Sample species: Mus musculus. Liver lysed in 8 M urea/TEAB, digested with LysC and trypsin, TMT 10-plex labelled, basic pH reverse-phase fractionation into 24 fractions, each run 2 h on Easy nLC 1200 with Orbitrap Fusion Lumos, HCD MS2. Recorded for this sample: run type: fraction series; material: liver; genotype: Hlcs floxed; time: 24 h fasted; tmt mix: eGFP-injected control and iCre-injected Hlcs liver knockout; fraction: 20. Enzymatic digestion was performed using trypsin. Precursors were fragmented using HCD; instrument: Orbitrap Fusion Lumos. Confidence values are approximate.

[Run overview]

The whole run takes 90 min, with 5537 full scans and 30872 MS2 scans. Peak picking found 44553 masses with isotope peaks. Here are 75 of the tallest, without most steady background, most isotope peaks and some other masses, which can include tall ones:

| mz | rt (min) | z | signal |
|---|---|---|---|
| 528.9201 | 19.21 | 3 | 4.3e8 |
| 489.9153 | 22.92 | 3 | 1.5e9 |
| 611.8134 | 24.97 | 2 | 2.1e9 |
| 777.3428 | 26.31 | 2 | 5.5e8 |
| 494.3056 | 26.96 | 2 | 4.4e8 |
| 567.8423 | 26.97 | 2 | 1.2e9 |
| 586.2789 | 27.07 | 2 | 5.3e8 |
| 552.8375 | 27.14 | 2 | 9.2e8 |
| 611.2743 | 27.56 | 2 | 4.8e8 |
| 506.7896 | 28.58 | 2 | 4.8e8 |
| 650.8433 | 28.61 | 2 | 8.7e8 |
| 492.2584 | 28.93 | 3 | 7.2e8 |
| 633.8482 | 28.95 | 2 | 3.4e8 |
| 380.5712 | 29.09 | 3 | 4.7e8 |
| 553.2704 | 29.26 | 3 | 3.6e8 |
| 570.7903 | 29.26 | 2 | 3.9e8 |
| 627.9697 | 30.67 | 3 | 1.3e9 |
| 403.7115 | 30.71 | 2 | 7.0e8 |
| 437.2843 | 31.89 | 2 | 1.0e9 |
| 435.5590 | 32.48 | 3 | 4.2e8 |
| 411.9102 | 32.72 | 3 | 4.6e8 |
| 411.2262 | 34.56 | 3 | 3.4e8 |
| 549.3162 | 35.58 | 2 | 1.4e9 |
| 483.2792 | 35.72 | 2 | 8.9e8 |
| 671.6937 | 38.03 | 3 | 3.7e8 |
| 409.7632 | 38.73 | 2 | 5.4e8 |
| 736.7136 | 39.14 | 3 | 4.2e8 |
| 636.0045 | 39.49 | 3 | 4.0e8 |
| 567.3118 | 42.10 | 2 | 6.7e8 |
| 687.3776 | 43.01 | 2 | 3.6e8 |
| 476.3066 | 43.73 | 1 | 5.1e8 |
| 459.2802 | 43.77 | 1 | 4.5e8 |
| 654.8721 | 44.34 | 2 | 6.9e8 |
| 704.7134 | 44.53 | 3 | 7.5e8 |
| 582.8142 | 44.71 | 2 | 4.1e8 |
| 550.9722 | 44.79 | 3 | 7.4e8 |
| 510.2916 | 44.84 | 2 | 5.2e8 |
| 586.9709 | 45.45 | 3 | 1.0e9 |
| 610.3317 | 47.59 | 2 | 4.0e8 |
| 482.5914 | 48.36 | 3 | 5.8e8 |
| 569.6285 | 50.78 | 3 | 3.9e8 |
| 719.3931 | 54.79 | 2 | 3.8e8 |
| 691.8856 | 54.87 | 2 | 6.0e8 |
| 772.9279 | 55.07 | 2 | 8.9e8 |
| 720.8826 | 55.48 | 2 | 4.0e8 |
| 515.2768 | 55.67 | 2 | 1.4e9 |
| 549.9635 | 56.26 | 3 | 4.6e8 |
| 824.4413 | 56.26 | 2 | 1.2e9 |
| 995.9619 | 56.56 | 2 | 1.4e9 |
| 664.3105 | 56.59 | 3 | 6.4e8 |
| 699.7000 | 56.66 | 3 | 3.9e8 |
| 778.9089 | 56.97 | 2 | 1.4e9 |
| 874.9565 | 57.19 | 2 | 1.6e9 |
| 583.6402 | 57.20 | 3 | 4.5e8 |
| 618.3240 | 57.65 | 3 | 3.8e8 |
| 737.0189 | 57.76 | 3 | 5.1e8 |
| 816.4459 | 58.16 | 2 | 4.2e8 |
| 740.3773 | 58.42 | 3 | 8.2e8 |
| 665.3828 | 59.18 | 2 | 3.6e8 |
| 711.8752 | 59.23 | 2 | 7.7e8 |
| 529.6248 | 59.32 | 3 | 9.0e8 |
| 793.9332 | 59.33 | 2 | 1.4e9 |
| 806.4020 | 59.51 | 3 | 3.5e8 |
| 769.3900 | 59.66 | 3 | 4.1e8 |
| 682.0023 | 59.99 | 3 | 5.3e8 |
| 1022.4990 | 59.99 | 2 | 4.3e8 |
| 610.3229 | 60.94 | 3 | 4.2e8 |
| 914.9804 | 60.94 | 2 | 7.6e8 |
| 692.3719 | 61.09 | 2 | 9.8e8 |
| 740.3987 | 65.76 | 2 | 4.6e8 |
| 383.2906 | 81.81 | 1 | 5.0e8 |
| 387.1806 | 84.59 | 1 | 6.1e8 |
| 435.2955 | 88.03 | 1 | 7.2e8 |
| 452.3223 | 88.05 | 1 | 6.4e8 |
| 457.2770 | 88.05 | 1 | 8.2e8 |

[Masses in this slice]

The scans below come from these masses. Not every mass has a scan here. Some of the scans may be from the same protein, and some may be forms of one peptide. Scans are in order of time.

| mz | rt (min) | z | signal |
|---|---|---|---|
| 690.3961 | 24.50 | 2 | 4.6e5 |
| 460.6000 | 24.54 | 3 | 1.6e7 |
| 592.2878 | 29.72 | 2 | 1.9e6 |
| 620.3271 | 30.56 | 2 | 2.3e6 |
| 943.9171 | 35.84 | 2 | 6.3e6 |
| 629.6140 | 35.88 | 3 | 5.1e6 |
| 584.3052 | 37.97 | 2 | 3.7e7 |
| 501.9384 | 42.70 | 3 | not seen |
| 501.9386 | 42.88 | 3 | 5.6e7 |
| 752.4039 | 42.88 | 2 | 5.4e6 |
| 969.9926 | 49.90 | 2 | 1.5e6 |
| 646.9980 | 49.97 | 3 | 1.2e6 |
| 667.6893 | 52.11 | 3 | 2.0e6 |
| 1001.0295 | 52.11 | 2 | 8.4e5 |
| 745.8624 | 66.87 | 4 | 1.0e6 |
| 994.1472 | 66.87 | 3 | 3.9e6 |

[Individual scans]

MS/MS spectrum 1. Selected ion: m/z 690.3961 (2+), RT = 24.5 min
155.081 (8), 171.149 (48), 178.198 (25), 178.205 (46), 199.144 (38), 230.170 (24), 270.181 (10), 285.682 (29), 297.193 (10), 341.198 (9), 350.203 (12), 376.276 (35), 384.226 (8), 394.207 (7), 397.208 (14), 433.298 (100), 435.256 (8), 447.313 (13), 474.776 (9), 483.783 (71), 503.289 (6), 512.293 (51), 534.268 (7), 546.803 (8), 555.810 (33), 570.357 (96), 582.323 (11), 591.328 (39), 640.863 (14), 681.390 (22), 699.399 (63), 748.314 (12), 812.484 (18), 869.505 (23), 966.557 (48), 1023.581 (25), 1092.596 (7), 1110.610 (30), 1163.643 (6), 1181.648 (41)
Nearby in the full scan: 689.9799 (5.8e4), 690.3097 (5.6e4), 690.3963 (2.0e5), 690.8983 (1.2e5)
Likeliest peptide: VVASGPGLEHGK[TMT6plex]
Certainty: almost certain, 99%
Source protein: Filamin-B (Flnb, Q80X90)
Fragment annotation:
y2 433.298
y3 570.357
y7 2+ 483.783
y4 699.399
y8 2+ 512.293
y7 966.557
a2 171.149
y10 1181.648
y10 2+ 591.328
b2 199.144
y1 376.276
y9 2+ 555.810
y9 1110.610
y8 1023.581
intact tag 230.170
y6 869.505
b8 681.390
y5 812.484
int. PGLE 397.208
y11 2+ 640.863
y10-H2O 2+ 582.323
b3 270.181
y7-H2O 2+ 474.776
y9-H2O 2+ 546.803
int. GP 155.081
y6 2+ 435.256
y9-H2O 1092.596
int. PGLEH 534.268
y8-H2O 2+ 503.289
y10-H2O 1163.643

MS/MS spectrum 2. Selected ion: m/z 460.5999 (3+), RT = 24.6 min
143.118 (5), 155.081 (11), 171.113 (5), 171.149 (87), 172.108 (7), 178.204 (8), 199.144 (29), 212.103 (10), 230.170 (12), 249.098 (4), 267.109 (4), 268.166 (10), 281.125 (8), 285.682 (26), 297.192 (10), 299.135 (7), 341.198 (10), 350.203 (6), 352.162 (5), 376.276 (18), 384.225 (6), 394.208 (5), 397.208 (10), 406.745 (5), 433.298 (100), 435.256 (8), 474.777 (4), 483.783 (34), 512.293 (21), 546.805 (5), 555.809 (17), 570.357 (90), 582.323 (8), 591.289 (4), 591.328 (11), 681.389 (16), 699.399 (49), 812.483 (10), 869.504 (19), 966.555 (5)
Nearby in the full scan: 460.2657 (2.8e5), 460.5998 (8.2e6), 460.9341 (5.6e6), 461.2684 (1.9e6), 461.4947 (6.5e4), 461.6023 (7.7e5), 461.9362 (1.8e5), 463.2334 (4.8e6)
Same neutral mass as scan 1, in a different charge state and at about the same time. Recurring here: that scan's y5, y6, y6 2+, y7, y7 2+, y8 2+, y9 2+ and y10 2+.
Likeliest peptide: VVASGPGLEHGK[TMT6plex]
Certainty: almost certain, 99%
Source protein: Filamin-B (Flnb, Q80X90)
Fragment annotation:
y2 433.298
y3 570.357
a2 171.149
y4 699.399
y7 2+ 483.783
b2 199.144
y3 2+ 285.682
y8 2+ 512.293
y6 869.504
y1 376.276
y9 2+ 555.809
b8 681.389
intact tag 230.170
y10 2+ 591.328
int. GP 155.081
int. GPG 212.103
int. PGLE 397.208
y5 812.483
y4-H2O 2+ 341.198
int. PGL 268.166
y6 2+ 435.256
y10-H2O 2+ 582.323
int. SGPG 299.135
y4 2+ 350.203
int. VA-CO 143.118
y5 2+ 406.745
y7 966.555
y9-H2O 2+ 546.805
int. VA 171.113
int. EH 267.109
int. PGLEHG 591.289
int. EH-H2O 249.098
y7-H2O 2+ 474.777

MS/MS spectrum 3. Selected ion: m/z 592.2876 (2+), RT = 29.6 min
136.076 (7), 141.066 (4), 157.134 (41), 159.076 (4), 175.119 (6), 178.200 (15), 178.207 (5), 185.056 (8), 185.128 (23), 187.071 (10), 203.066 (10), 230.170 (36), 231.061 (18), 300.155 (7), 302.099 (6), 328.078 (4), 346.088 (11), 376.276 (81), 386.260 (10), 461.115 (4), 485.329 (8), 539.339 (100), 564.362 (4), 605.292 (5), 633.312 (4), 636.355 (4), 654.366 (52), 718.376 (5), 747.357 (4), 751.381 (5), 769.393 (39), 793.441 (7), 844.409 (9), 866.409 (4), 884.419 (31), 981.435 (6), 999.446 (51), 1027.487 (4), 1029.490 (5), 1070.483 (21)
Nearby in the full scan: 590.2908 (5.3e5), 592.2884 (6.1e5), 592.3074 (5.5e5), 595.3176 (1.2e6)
Likeliest peptide: LADDDDYK[TMT6plex]
Certainty: almost certain, 99%
Source protein: Spectrin alpha chain, erythrocytic 1 (Spta1, P08032)
Fragment annotation:
y2 539.339
y1 376.276
y3 654.366
y6 999.446
a2 157.134
y4 769.393
intact tag 230.170
y5 884.419
b2 185.128
y7 1070.483
int. DD 231.061
int. DDD 346.088
int. AD 187.071
int. DD-CO 203.066
b3 300.155
immonium Y 136.076
y6-H2O 981.435
int. ADD 302.099
y4-H2O 751.381
y5-H2O 866.409
int. AD-CO 159.076
int. DDDD 461.115
y3-H2O 636.355

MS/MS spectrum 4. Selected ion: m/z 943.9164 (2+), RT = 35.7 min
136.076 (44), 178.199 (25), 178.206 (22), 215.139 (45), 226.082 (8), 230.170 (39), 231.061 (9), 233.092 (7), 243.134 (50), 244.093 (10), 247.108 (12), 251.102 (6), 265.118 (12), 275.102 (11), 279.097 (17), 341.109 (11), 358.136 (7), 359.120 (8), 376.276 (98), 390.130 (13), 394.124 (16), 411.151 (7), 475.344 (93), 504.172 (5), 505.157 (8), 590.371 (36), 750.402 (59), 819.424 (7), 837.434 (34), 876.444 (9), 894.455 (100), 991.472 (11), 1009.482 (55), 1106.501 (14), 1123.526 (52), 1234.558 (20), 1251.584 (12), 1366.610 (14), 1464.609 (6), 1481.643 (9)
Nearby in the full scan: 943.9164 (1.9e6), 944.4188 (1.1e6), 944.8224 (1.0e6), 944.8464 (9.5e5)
Likeliest peptide: IEYDDQNDGSC[Carbamidomethyl]DVK[TMT6plex]
Certainty: almost certain, 99%
Source protein: Filamin-B (Flnb, Q80X90)
Fragment annotation:
y6 894.455
y1 376.276
y2 475.344
y4 750.402
y7 1009.482
y8 1123.526
b2 243.134
a2 215.139
immonium Y 136.076
intact tag 230.170
y3 590.371
y5 837.434
y9-NH3 1234.558
int. YD 279.097
int. YDD 394.124
y10 1366.610
y8-NH3 1106.501
y9 1251.584
y7-H2O 991.472
int. DQ 244.093
y6-H2O 876.444
int. DD 231.061
y11 1481.643
int. DDQ 359.120
int. DQN 358.136
y5-H2O 819.424
int. YD-CO 251.102
y11-NH3 1464.609

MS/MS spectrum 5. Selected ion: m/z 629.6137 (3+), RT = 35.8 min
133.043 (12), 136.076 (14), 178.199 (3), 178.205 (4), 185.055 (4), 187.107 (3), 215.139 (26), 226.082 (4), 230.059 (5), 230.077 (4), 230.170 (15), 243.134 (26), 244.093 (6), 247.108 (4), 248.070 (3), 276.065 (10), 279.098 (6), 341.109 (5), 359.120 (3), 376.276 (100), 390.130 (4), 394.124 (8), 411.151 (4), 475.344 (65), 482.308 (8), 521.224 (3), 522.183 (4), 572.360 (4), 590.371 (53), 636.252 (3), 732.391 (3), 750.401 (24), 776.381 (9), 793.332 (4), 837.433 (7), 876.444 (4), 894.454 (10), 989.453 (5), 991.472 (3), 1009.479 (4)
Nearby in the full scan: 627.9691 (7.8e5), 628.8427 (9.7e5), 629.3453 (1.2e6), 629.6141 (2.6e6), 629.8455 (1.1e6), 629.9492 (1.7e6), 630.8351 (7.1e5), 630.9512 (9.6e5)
Same neutral mass as scan 4, at another charge and at about the same time. Recurring here: that scan's b2, y1, y2, y3, y4, y5, y6 and y7.
Likeliest peptide: IEYDDQNDGSC[Carbamidomethyl]DVK[TMT6plex]
Certainty: almost certain, 99%
Source protein: Filamin-B (Flnb, Q80X90)
Fragment annotation:
y1 376.276
y2 475.344
y3 590.371
b2 243.134
a2 215.139
y4 750.401
intact tag 230.170
immonium Y 136.076
immonium C(cam) 133.043
int. C[Carbamidomethyl]D 276.065
y6 894.454
int. YDD 394.124
y5 837.433
int. DQ 244.093
int. YD 279.098
int. SC[Carbamidomethyl]-H2O 230.059
int. ND 230.077
y3-H2O 572.360
int. YDDQ 522.183
y6-H2O 876.444
y7 1009.479
y4-H2O 732.391
b4 521.224
b5 636.252
int. DDQ 359.120
int. SC[Carbamidomethyl] 248.070
y7-H2O 991.472

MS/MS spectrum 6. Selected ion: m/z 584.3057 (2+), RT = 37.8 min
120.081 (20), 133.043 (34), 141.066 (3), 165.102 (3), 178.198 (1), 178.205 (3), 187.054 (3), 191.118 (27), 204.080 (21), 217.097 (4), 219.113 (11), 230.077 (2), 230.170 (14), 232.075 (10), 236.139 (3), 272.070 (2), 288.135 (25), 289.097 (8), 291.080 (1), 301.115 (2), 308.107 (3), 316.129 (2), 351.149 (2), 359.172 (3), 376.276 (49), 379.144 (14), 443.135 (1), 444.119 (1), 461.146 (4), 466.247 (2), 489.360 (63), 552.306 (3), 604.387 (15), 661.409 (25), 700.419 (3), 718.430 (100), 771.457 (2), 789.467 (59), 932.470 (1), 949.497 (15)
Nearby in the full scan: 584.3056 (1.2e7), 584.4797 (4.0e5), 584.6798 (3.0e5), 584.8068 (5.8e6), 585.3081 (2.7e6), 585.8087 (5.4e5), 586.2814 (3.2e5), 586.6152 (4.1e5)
Likeliest peptide: AFC[Carbamidomethyl]AGGDIK[TMT6plex]
Certainty: almost certain, 99%
Source protein: 3-hydroxyisobutyryl-CoA hydrolase, mitochondrial (Hibch, Q8QZS1)
Fragment annotation:
y5 718.430
y2 489.360
y6 789.467
y1 376.276
immonium C(cam) 133.043
a2 191.118
y4 661.409
int. C[Carbamidomethyl]A-CO 204.080
immonium F 120.081
y3 604.387
y7 949.497
intact tag 230.170
b3 379.144
b2 219.113
int. C[Carbamidomethyl]A 232.075
int. C[Carbamidomethyl]AG 289.097
y5-H2O 700.419
int. FC[Carbamidomethyl] 308.107
a3 351.149
int. AGGD 301.115
y7-H2O 2+ 466.247
y6-H2O 771.457
int. GGD 230.077
y7-NH3 932.470

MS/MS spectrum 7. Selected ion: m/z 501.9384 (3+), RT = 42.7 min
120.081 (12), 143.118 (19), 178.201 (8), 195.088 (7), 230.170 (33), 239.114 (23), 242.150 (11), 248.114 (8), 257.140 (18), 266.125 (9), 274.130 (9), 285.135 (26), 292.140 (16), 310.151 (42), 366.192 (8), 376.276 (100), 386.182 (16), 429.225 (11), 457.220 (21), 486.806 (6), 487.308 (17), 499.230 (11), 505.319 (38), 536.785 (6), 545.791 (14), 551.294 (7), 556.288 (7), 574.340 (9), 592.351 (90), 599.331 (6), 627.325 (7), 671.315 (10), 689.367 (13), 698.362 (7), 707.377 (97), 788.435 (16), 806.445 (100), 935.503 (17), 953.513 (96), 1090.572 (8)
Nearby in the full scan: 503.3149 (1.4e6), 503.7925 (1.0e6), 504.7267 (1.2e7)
Likeliest peptide: AGIATHFVDSEK[TMT6plex]
Certainty: almost certain, 99%
Source protein: 3-hydroxyisobutyryl-CoA hydrolase, mitochondrial (Hibch, Q8QZS1)
Fragment annotation:
y5 806.445
y1 376.276
y4 707.377
y6 953.513
y3 592.351
int. ATH 310.151
y2 505.319
intact tag 230.170
int. HF 285.135
int. TH 239.114
int. ATHF 457.220
int. HF-CO 257.140
y2-H2O 487.308
y6-H2O 935.503
int. THF 386.182
y5-H2O 788.435
int. ATH-H2O 292.140
y7 2+ 545.791
y4-H2O 689.367
immonium F 120.081
int. HFVD 499.230
b3 242.150
y3-H2O 574.340
y7 1090.572
b7 698.362
b6 551.294
y7-H2O 2+ 536.785

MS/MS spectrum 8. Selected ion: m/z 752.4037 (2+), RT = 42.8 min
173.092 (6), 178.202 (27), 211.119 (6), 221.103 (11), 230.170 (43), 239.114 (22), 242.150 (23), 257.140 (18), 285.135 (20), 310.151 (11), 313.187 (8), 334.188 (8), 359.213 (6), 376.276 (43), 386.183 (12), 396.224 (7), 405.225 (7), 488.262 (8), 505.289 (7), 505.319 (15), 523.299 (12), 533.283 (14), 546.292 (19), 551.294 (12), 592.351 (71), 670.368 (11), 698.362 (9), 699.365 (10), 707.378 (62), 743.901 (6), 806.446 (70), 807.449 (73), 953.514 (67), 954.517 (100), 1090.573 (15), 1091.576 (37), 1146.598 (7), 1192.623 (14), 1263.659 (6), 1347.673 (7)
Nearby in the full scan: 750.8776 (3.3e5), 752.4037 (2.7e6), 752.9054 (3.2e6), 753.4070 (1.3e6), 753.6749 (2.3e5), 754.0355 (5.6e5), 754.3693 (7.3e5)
The same neutral mass as scan 7, at another charge and at about the same time. Shared peaks include scan 7's b7, y1, y2, y3, y4, y5, y6 and y7.
Likeliest peptide: AGIATHFVDSEK[TMT6plex]
Certainty: almost certain, 99%
Source protein: 3-hydroxyisobutyryl-CoA hydrolase, mitochondrial (Hibch, Q8QZS1)
Fragment annotation:
y5 13C 807.449
y3 592.351
y5 806.446
y6 953.514
y4 707.378
intact tag 230.170
y1 376.276
b3 242.150
int. TH 239.114
int. HF 285.135
int. HF-CO 257.140
y7 1090.573
y2 505.319
b6-H2O 533.283
b6 551.294
int. THF 386.183
a6 523.299
int. TH-H2O 221.103
int. ATH 310.151
a7 670.368
b7 698.362
b4 313.187
b5-H2O 396.224
int. AT 173.092
int. TH-CO 211.119

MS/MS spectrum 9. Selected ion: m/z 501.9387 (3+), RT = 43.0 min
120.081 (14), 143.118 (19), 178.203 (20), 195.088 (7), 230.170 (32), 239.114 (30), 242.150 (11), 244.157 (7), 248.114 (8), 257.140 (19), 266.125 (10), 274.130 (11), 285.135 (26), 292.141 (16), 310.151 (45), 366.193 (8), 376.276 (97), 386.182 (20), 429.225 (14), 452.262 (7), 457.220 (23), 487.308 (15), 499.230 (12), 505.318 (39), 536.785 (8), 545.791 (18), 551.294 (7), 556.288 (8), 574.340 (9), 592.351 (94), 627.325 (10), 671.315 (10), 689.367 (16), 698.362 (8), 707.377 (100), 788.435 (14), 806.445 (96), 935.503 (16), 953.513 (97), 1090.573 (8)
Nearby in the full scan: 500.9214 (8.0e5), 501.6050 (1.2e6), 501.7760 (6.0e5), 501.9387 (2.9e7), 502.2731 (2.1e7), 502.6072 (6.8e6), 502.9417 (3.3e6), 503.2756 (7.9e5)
Same precursor as scan 7 and at about the same time. Recurring here: scan 7's y1, y2, y3, y4, y5, y6, y7 and y7 2+.
Likeliest peptide: AGIATHFVDSEK[TMT6plex]
Certainty: almost certain, 99%
Source protein: 3-hydroxyisobutyryl-CoA hydrolase, mitochondrial (Hibch, Q8QZS1)
Fragment annotation:
y4 707.377
y1 376.276
y6 953.513
y5 806.445
y3 592.351
int. ATH 310.151
y2 505.318
intact tag 230.170
int. TH 239.114
int. HF 285.135
int. ATHF 457.220
int. THF 386.182
int. HF-CO 257.140
y7 2+ 545.791
int. ATH-H2O 292.141
y6-H2O 935.503
y4-H2O 689.367
y2-H2O 487.308
immonium F 120.081
y5-H2O 788.435
int. HFVD 499.230
b3 242.150
y3-H2O 574.340
y7-H2O 2+ 536.785
y7 1090.573
b7 698.362
b6 551.294
y2-H2O 2+ 244.157

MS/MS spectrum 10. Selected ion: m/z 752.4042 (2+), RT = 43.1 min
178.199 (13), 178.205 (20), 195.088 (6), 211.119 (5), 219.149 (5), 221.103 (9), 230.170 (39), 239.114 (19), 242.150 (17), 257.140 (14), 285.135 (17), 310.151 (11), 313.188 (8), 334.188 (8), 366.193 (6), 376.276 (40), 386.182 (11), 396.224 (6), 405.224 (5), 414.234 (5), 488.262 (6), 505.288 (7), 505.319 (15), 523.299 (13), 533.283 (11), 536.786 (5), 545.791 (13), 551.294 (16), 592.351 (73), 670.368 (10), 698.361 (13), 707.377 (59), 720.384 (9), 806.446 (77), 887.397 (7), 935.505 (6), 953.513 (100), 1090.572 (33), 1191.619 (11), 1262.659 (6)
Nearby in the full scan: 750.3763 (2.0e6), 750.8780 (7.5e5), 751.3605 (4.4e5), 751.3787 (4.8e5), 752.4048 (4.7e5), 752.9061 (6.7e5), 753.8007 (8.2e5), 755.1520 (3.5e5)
The same neutral mass as scan 9, in a different charge state and at about the same time. The peaks in common include that scan's y1, y2, y3, y4, y5, y6, y7 and y7 2+.
Likeliest peptide: AGIATHFVDSEK[TMT6plex]
Certainty: almost certain, 99%
Source protein: 3-hydroxyisobutyryl-CoA hydrolase, mitochondrial (Hibch, Q8QZS1)
Fragment annotation:
y6 953.513
y5 806.446
y3 592.351
y4 707.377
y1 376.276
intact tag 230.170
y7 1090.572
int. TH 239.114
b3 242.150
int. HF 285.135
b6 551.294
y2 505.319
int. HF-CO 257.140
b7 698.361
a6 523.299
y7 2+ 545.791
y8 1191.619
int. THF 386.182
int. ATH 310.151
b6-H2O 533.283
a7 670.368
int. TH-H2O 221.103
b4 313.188
b5-H2O 396.224
y9 1262.659
y6-H2O 935.505
b5 414.234
int. TH-CO 211.119
y7-H2O 2+ 536.786

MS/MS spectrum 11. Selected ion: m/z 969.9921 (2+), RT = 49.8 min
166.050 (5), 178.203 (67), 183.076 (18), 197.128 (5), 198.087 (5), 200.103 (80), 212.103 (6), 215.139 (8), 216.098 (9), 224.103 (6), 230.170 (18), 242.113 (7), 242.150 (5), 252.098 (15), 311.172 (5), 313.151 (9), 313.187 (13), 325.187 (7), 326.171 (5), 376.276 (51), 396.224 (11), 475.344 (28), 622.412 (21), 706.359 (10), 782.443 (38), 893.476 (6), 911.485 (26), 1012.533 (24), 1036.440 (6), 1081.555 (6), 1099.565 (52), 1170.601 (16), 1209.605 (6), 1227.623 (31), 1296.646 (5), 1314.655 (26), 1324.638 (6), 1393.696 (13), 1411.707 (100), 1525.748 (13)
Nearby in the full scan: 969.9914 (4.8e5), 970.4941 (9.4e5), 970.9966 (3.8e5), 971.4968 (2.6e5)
Likeliest peptide: AQITNPSGASTEC[Carbamidomethyl]FVK[TMT6plex]
Certainty: almost certain, 99%
Source protein: Filamin-B (Flnb, Q80X90)
Fragment annotation:
y11 1411.707
b2 200.103
y7 1099.565
y1 376.276
y4 782.443
y9 1227.623
y2 475.344
y5 911.485
y10 1314.655
y6 1012.533
y3 622.412
intact tag 230.170
b2-NH3 183.076
y8 1170.601
b3 313.187
y11-H2O 1393.696
y12 1525.748
b4-H2O 396.224
y11 2+ 706.359
int. TN 216.098
int. TNP 313.151
int. IT 215.139
int. PSG 242.113
y7-H2O 1081.555
y5-H2O 893.476
int. NP 212.103
int. PSG-H2O 224.103
y9-H2O 1209.605
int. QI 242.150
y10-H2O 1296.646
int. IT-H2O 197.128
int. TN-H2O 198.087

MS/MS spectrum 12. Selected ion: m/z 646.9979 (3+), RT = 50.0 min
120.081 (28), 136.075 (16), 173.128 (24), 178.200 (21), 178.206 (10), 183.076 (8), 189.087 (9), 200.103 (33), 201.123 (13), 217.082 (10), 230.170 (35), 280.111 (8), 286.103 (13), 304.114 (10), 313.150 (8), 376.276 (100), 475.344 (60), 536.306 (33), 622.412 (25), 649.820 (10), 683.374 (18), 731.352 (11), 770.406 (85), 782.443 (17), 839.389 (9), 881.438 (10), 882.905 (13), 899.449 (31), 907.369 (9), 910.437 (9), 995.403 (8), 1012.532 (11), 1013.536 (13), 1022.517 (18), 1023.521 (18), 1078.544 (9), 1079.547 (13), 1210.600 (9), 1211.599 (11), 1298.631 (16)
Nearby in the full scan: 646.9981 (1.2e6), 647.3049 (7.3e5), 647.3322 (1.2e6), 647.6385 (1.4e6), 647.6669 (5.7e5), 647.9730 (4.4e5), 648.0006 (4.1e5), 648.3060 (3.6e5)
The same neutral mass as scan 11, in a different charge state and at about the same time. The peaks in common include scan 11's b2, y1, y2, y3, y4 and y6.
Likeliest peptide: AQITNPSGASTEC[Carbamidomethyl]FVK[TMT6plex]
Certainty: highly likely, 90%
Source protein: Filamin-B (Flnb, Q80X90)
Fragment annotation:
y1 376.276
y2 475.344
intact tag 230.170
b2 200.103
immonium F 120.081
y3 622.412
y4 782.443
y6 13C 1013.536
y9-NH3 13C 1211.599
y6 1012.532
y9-NH3 1210.600
b2-NH3 183.076
int. TNP 313.150

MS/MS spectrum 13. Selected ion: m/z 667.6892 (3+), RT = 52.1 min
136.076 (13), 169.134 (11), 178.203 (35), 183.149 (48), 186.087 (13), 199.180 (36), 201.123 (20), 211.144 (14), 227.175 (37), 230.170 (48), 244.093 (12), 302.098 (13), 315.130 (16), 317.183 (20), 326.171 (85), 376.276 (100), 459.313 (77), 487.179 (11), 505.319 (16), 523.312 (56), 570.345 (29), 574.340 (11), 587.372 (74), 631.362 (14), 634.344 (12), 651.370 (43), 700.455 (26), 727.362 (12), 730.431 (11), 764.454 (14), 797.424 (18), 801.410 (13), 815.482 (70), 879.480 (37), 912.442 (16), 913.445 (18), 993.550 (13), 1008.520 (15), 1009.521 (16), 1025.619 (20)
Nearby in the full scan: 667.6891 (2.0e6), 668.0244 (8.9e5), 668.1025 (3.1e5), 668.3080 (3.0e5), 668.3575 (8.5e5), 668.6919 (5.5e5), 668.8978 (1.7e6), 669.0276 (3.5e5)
Likeliest peptide: ILAQDGEGQPIDIQM[Oxidation]K[TMT6plex]
Certainty: almost certain, 99%
Source protein: Filamin-B (Flnb, Q80X90)
Fragment annotation:
y1 376.276
int. PID 326.171
y2-CH4SO 459.313
y3-CH4SO 587.372
y5-CH4SO 815.482
y2 523.312
intact tag 230.170
y3 651.370
y5 879.480
b2 227.175
a2 199.180
y4-CH4SO 700.455
y7-CH4SO 1025.619
b9 13C 913.445
b9 912.442
int. AQD 315.130
y4 764.454
int. DGE 302.098
y3-NH3 634.344
int. GEG 244.093
b7 727.362

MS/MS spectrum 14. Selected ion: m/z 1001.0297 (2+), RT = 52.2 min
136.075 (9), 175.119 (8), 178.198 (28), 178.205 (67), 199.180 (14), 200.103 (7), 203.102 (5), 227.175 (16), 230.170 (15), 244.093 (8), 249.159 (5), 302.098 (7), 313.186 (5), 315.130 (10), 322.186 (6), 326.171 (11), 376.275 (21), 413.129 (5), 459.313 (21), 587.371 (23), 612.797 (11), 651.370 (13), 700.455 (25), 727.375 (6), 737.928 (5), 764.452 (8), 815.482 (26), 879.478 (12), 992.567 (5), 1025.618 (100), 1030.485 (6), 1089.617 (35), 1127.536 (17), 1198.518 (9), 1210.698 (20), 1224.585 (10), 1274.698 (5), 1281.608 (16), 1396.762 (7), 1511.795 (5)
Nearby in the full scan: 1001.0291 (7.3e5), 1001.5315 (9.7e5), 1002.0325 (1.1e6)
The same neutral mass as scan 13, at another charge and at about the same time. Shared peaks include that scan's b2, y1, y3, y4 and y5.
Likeliest peptide: ILAQDGEGQPIDIQM[Oxidation]K[TMT6plex]
Certainty: almost certain, 99%
Source protein: Filamin-B (Flnb, Q80X90)
Fragment annotation:
y7-CH4SO 1025.618
y7 1089.617
y5-CH4SO 815.482
y4-CH4SO 700.455
y3-CH4SO 587.371
y1 376.275
y2-CH4SO 459.313
y9-CH4SO 1210.698
b2 227.175
intact tag 230.170
a2 199.180
y3 651.370
y5 879.478
int. PID 326.171
int. AQD 315.130
int. GEG 244.093
y4 764.452
y11-CH4SO 1396.762
int. DGE 302.098
int. LAQ 313.186
y6 992.567
y12-CH4SO 1511.795
y9 1274.698

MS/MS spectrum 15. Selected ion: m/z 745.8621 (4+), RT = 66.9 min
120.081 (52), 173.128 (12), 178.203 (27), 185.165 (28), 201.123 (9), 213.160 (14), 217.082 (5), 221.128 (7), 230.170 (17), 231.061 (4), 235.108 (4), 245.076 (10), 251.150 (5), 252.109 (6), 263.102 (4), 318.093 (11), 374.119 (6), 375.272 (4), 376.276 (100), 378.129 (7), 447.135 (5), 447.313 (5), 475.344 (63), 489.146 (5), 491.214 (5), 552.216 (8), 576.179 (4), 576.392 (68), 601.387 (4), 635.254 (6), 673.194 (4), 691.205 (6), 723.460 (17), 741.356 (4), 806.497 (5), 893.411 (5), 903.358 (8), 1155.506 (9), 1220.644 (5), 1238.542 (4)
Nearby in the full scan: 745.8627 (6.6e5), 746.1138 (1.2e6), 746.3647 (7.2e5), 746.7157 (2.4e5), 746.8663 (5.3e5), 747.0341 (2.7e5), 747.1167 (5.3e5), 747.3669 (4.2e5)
Likeliest peptide: VLSDDEEDVDFDIIHNANDTFTVK[TMT6plex]
Certainty: highly likely, 90%
Source protein: Filamin-B (Flnb, Q80X90)
Fragment annotation:
y1 376.276
y3 576.392
y2 475.344
immonium F 120.081
a2 185.165
y4 723.460
intact tag 230.170
b2 213.160
int. LS-CO 173.128
int. SDD 318.093
int. DE 245.076
int. LS 201.123
b8 903.358
int. DFD 378.129
int. HN 252.109
int. DEE 374.119
int. DDEE 489.146
int. SDDE 447.135
y5-H2O 806.497
y9-H2O 1220.644
int. DFDI 491.214
int. IH 251.150
int. DT 217.082
precursor-H2O 4+ 741.356
int. DD 231.061
int. DF 263.102
int. DF-CO 235.108

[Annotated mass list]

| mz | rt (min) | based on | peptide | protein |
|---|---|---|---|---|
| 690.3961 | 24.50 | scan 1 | VVASGPGLEHGK[TMT6plex] | Flnb |
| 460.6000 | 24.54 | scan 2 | VVASGPGLEHGK[TMT6plex] | Flnb |
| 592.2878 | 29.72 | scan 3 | LADDDDYK[TMT6plex] | Spta1 |
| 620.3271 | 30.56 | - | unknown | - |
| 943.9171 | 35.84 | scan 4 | IEYDDQNDGSC[Carbamidomethyl]DVK[TMT6plex] | Flnb |
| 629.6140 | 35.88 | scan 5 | IEYDDQNDGSC[Carbamidomethyl]DVK[TMT6plex] | Flnb |
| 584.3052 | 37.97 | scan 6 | AFC[Carbamidomethyl]AGGDIK[TMT6plex] | Hibch |
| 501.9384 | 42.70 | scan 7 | AGIATHFVDSEK[TMT6plex] | Hibch |
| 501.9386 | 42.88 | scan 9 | AGIATHFVDSEK[TMT6plex] | Hibch |
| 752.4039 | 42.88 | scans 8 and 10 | AGIATHFVDSEK[TMT6plex] | Hibch |
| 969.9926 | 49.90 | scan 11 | AQITNPSGASTEC[Carbamidomethyl]FVK[TMT6plex] | Flnb |
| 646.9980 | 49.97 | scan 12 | AQITNPSGASTEC[Carbamidomethyl]FVK[TMT6plex] | Flnb |
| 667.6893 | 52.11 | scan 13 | ILAQDGEGQPIDIQM[Oxidation]K[TMT6plex] | Flnb |
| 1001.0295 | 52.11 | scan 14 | ILAQDGEGQPIDIQM[Oxidation]K[TMT6plex] | Flnb |
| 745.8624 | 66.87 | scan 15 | VLSDDEEDVDFDIIHNANDTFTVK[TMT6plex] | Flnb |
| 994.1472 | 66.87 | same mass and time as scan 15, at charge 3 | VLSDDEEDVDFDIIHNANDTFTVK[TMT6plex] | Flnb |

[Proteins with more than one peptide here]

- Scans 1, 2, 4, 5, 11, 12, 13, 14 and 15: 5 peptides of Filamin-B (Flnb, Q80X90). These scans cover residues 594-607, 682-697, 787-810, 1136-1147 and 1268-1283 of its 2602 residues.
- Scans 6, 7, 8, 9 and 10: 2 peptides of 3-hydroxyisobutyryl-CoA hydrolase, mitochondrial (Hibch, Q8QZS1). These scans cover residues 92-100 and 209-220 of its 385 residues.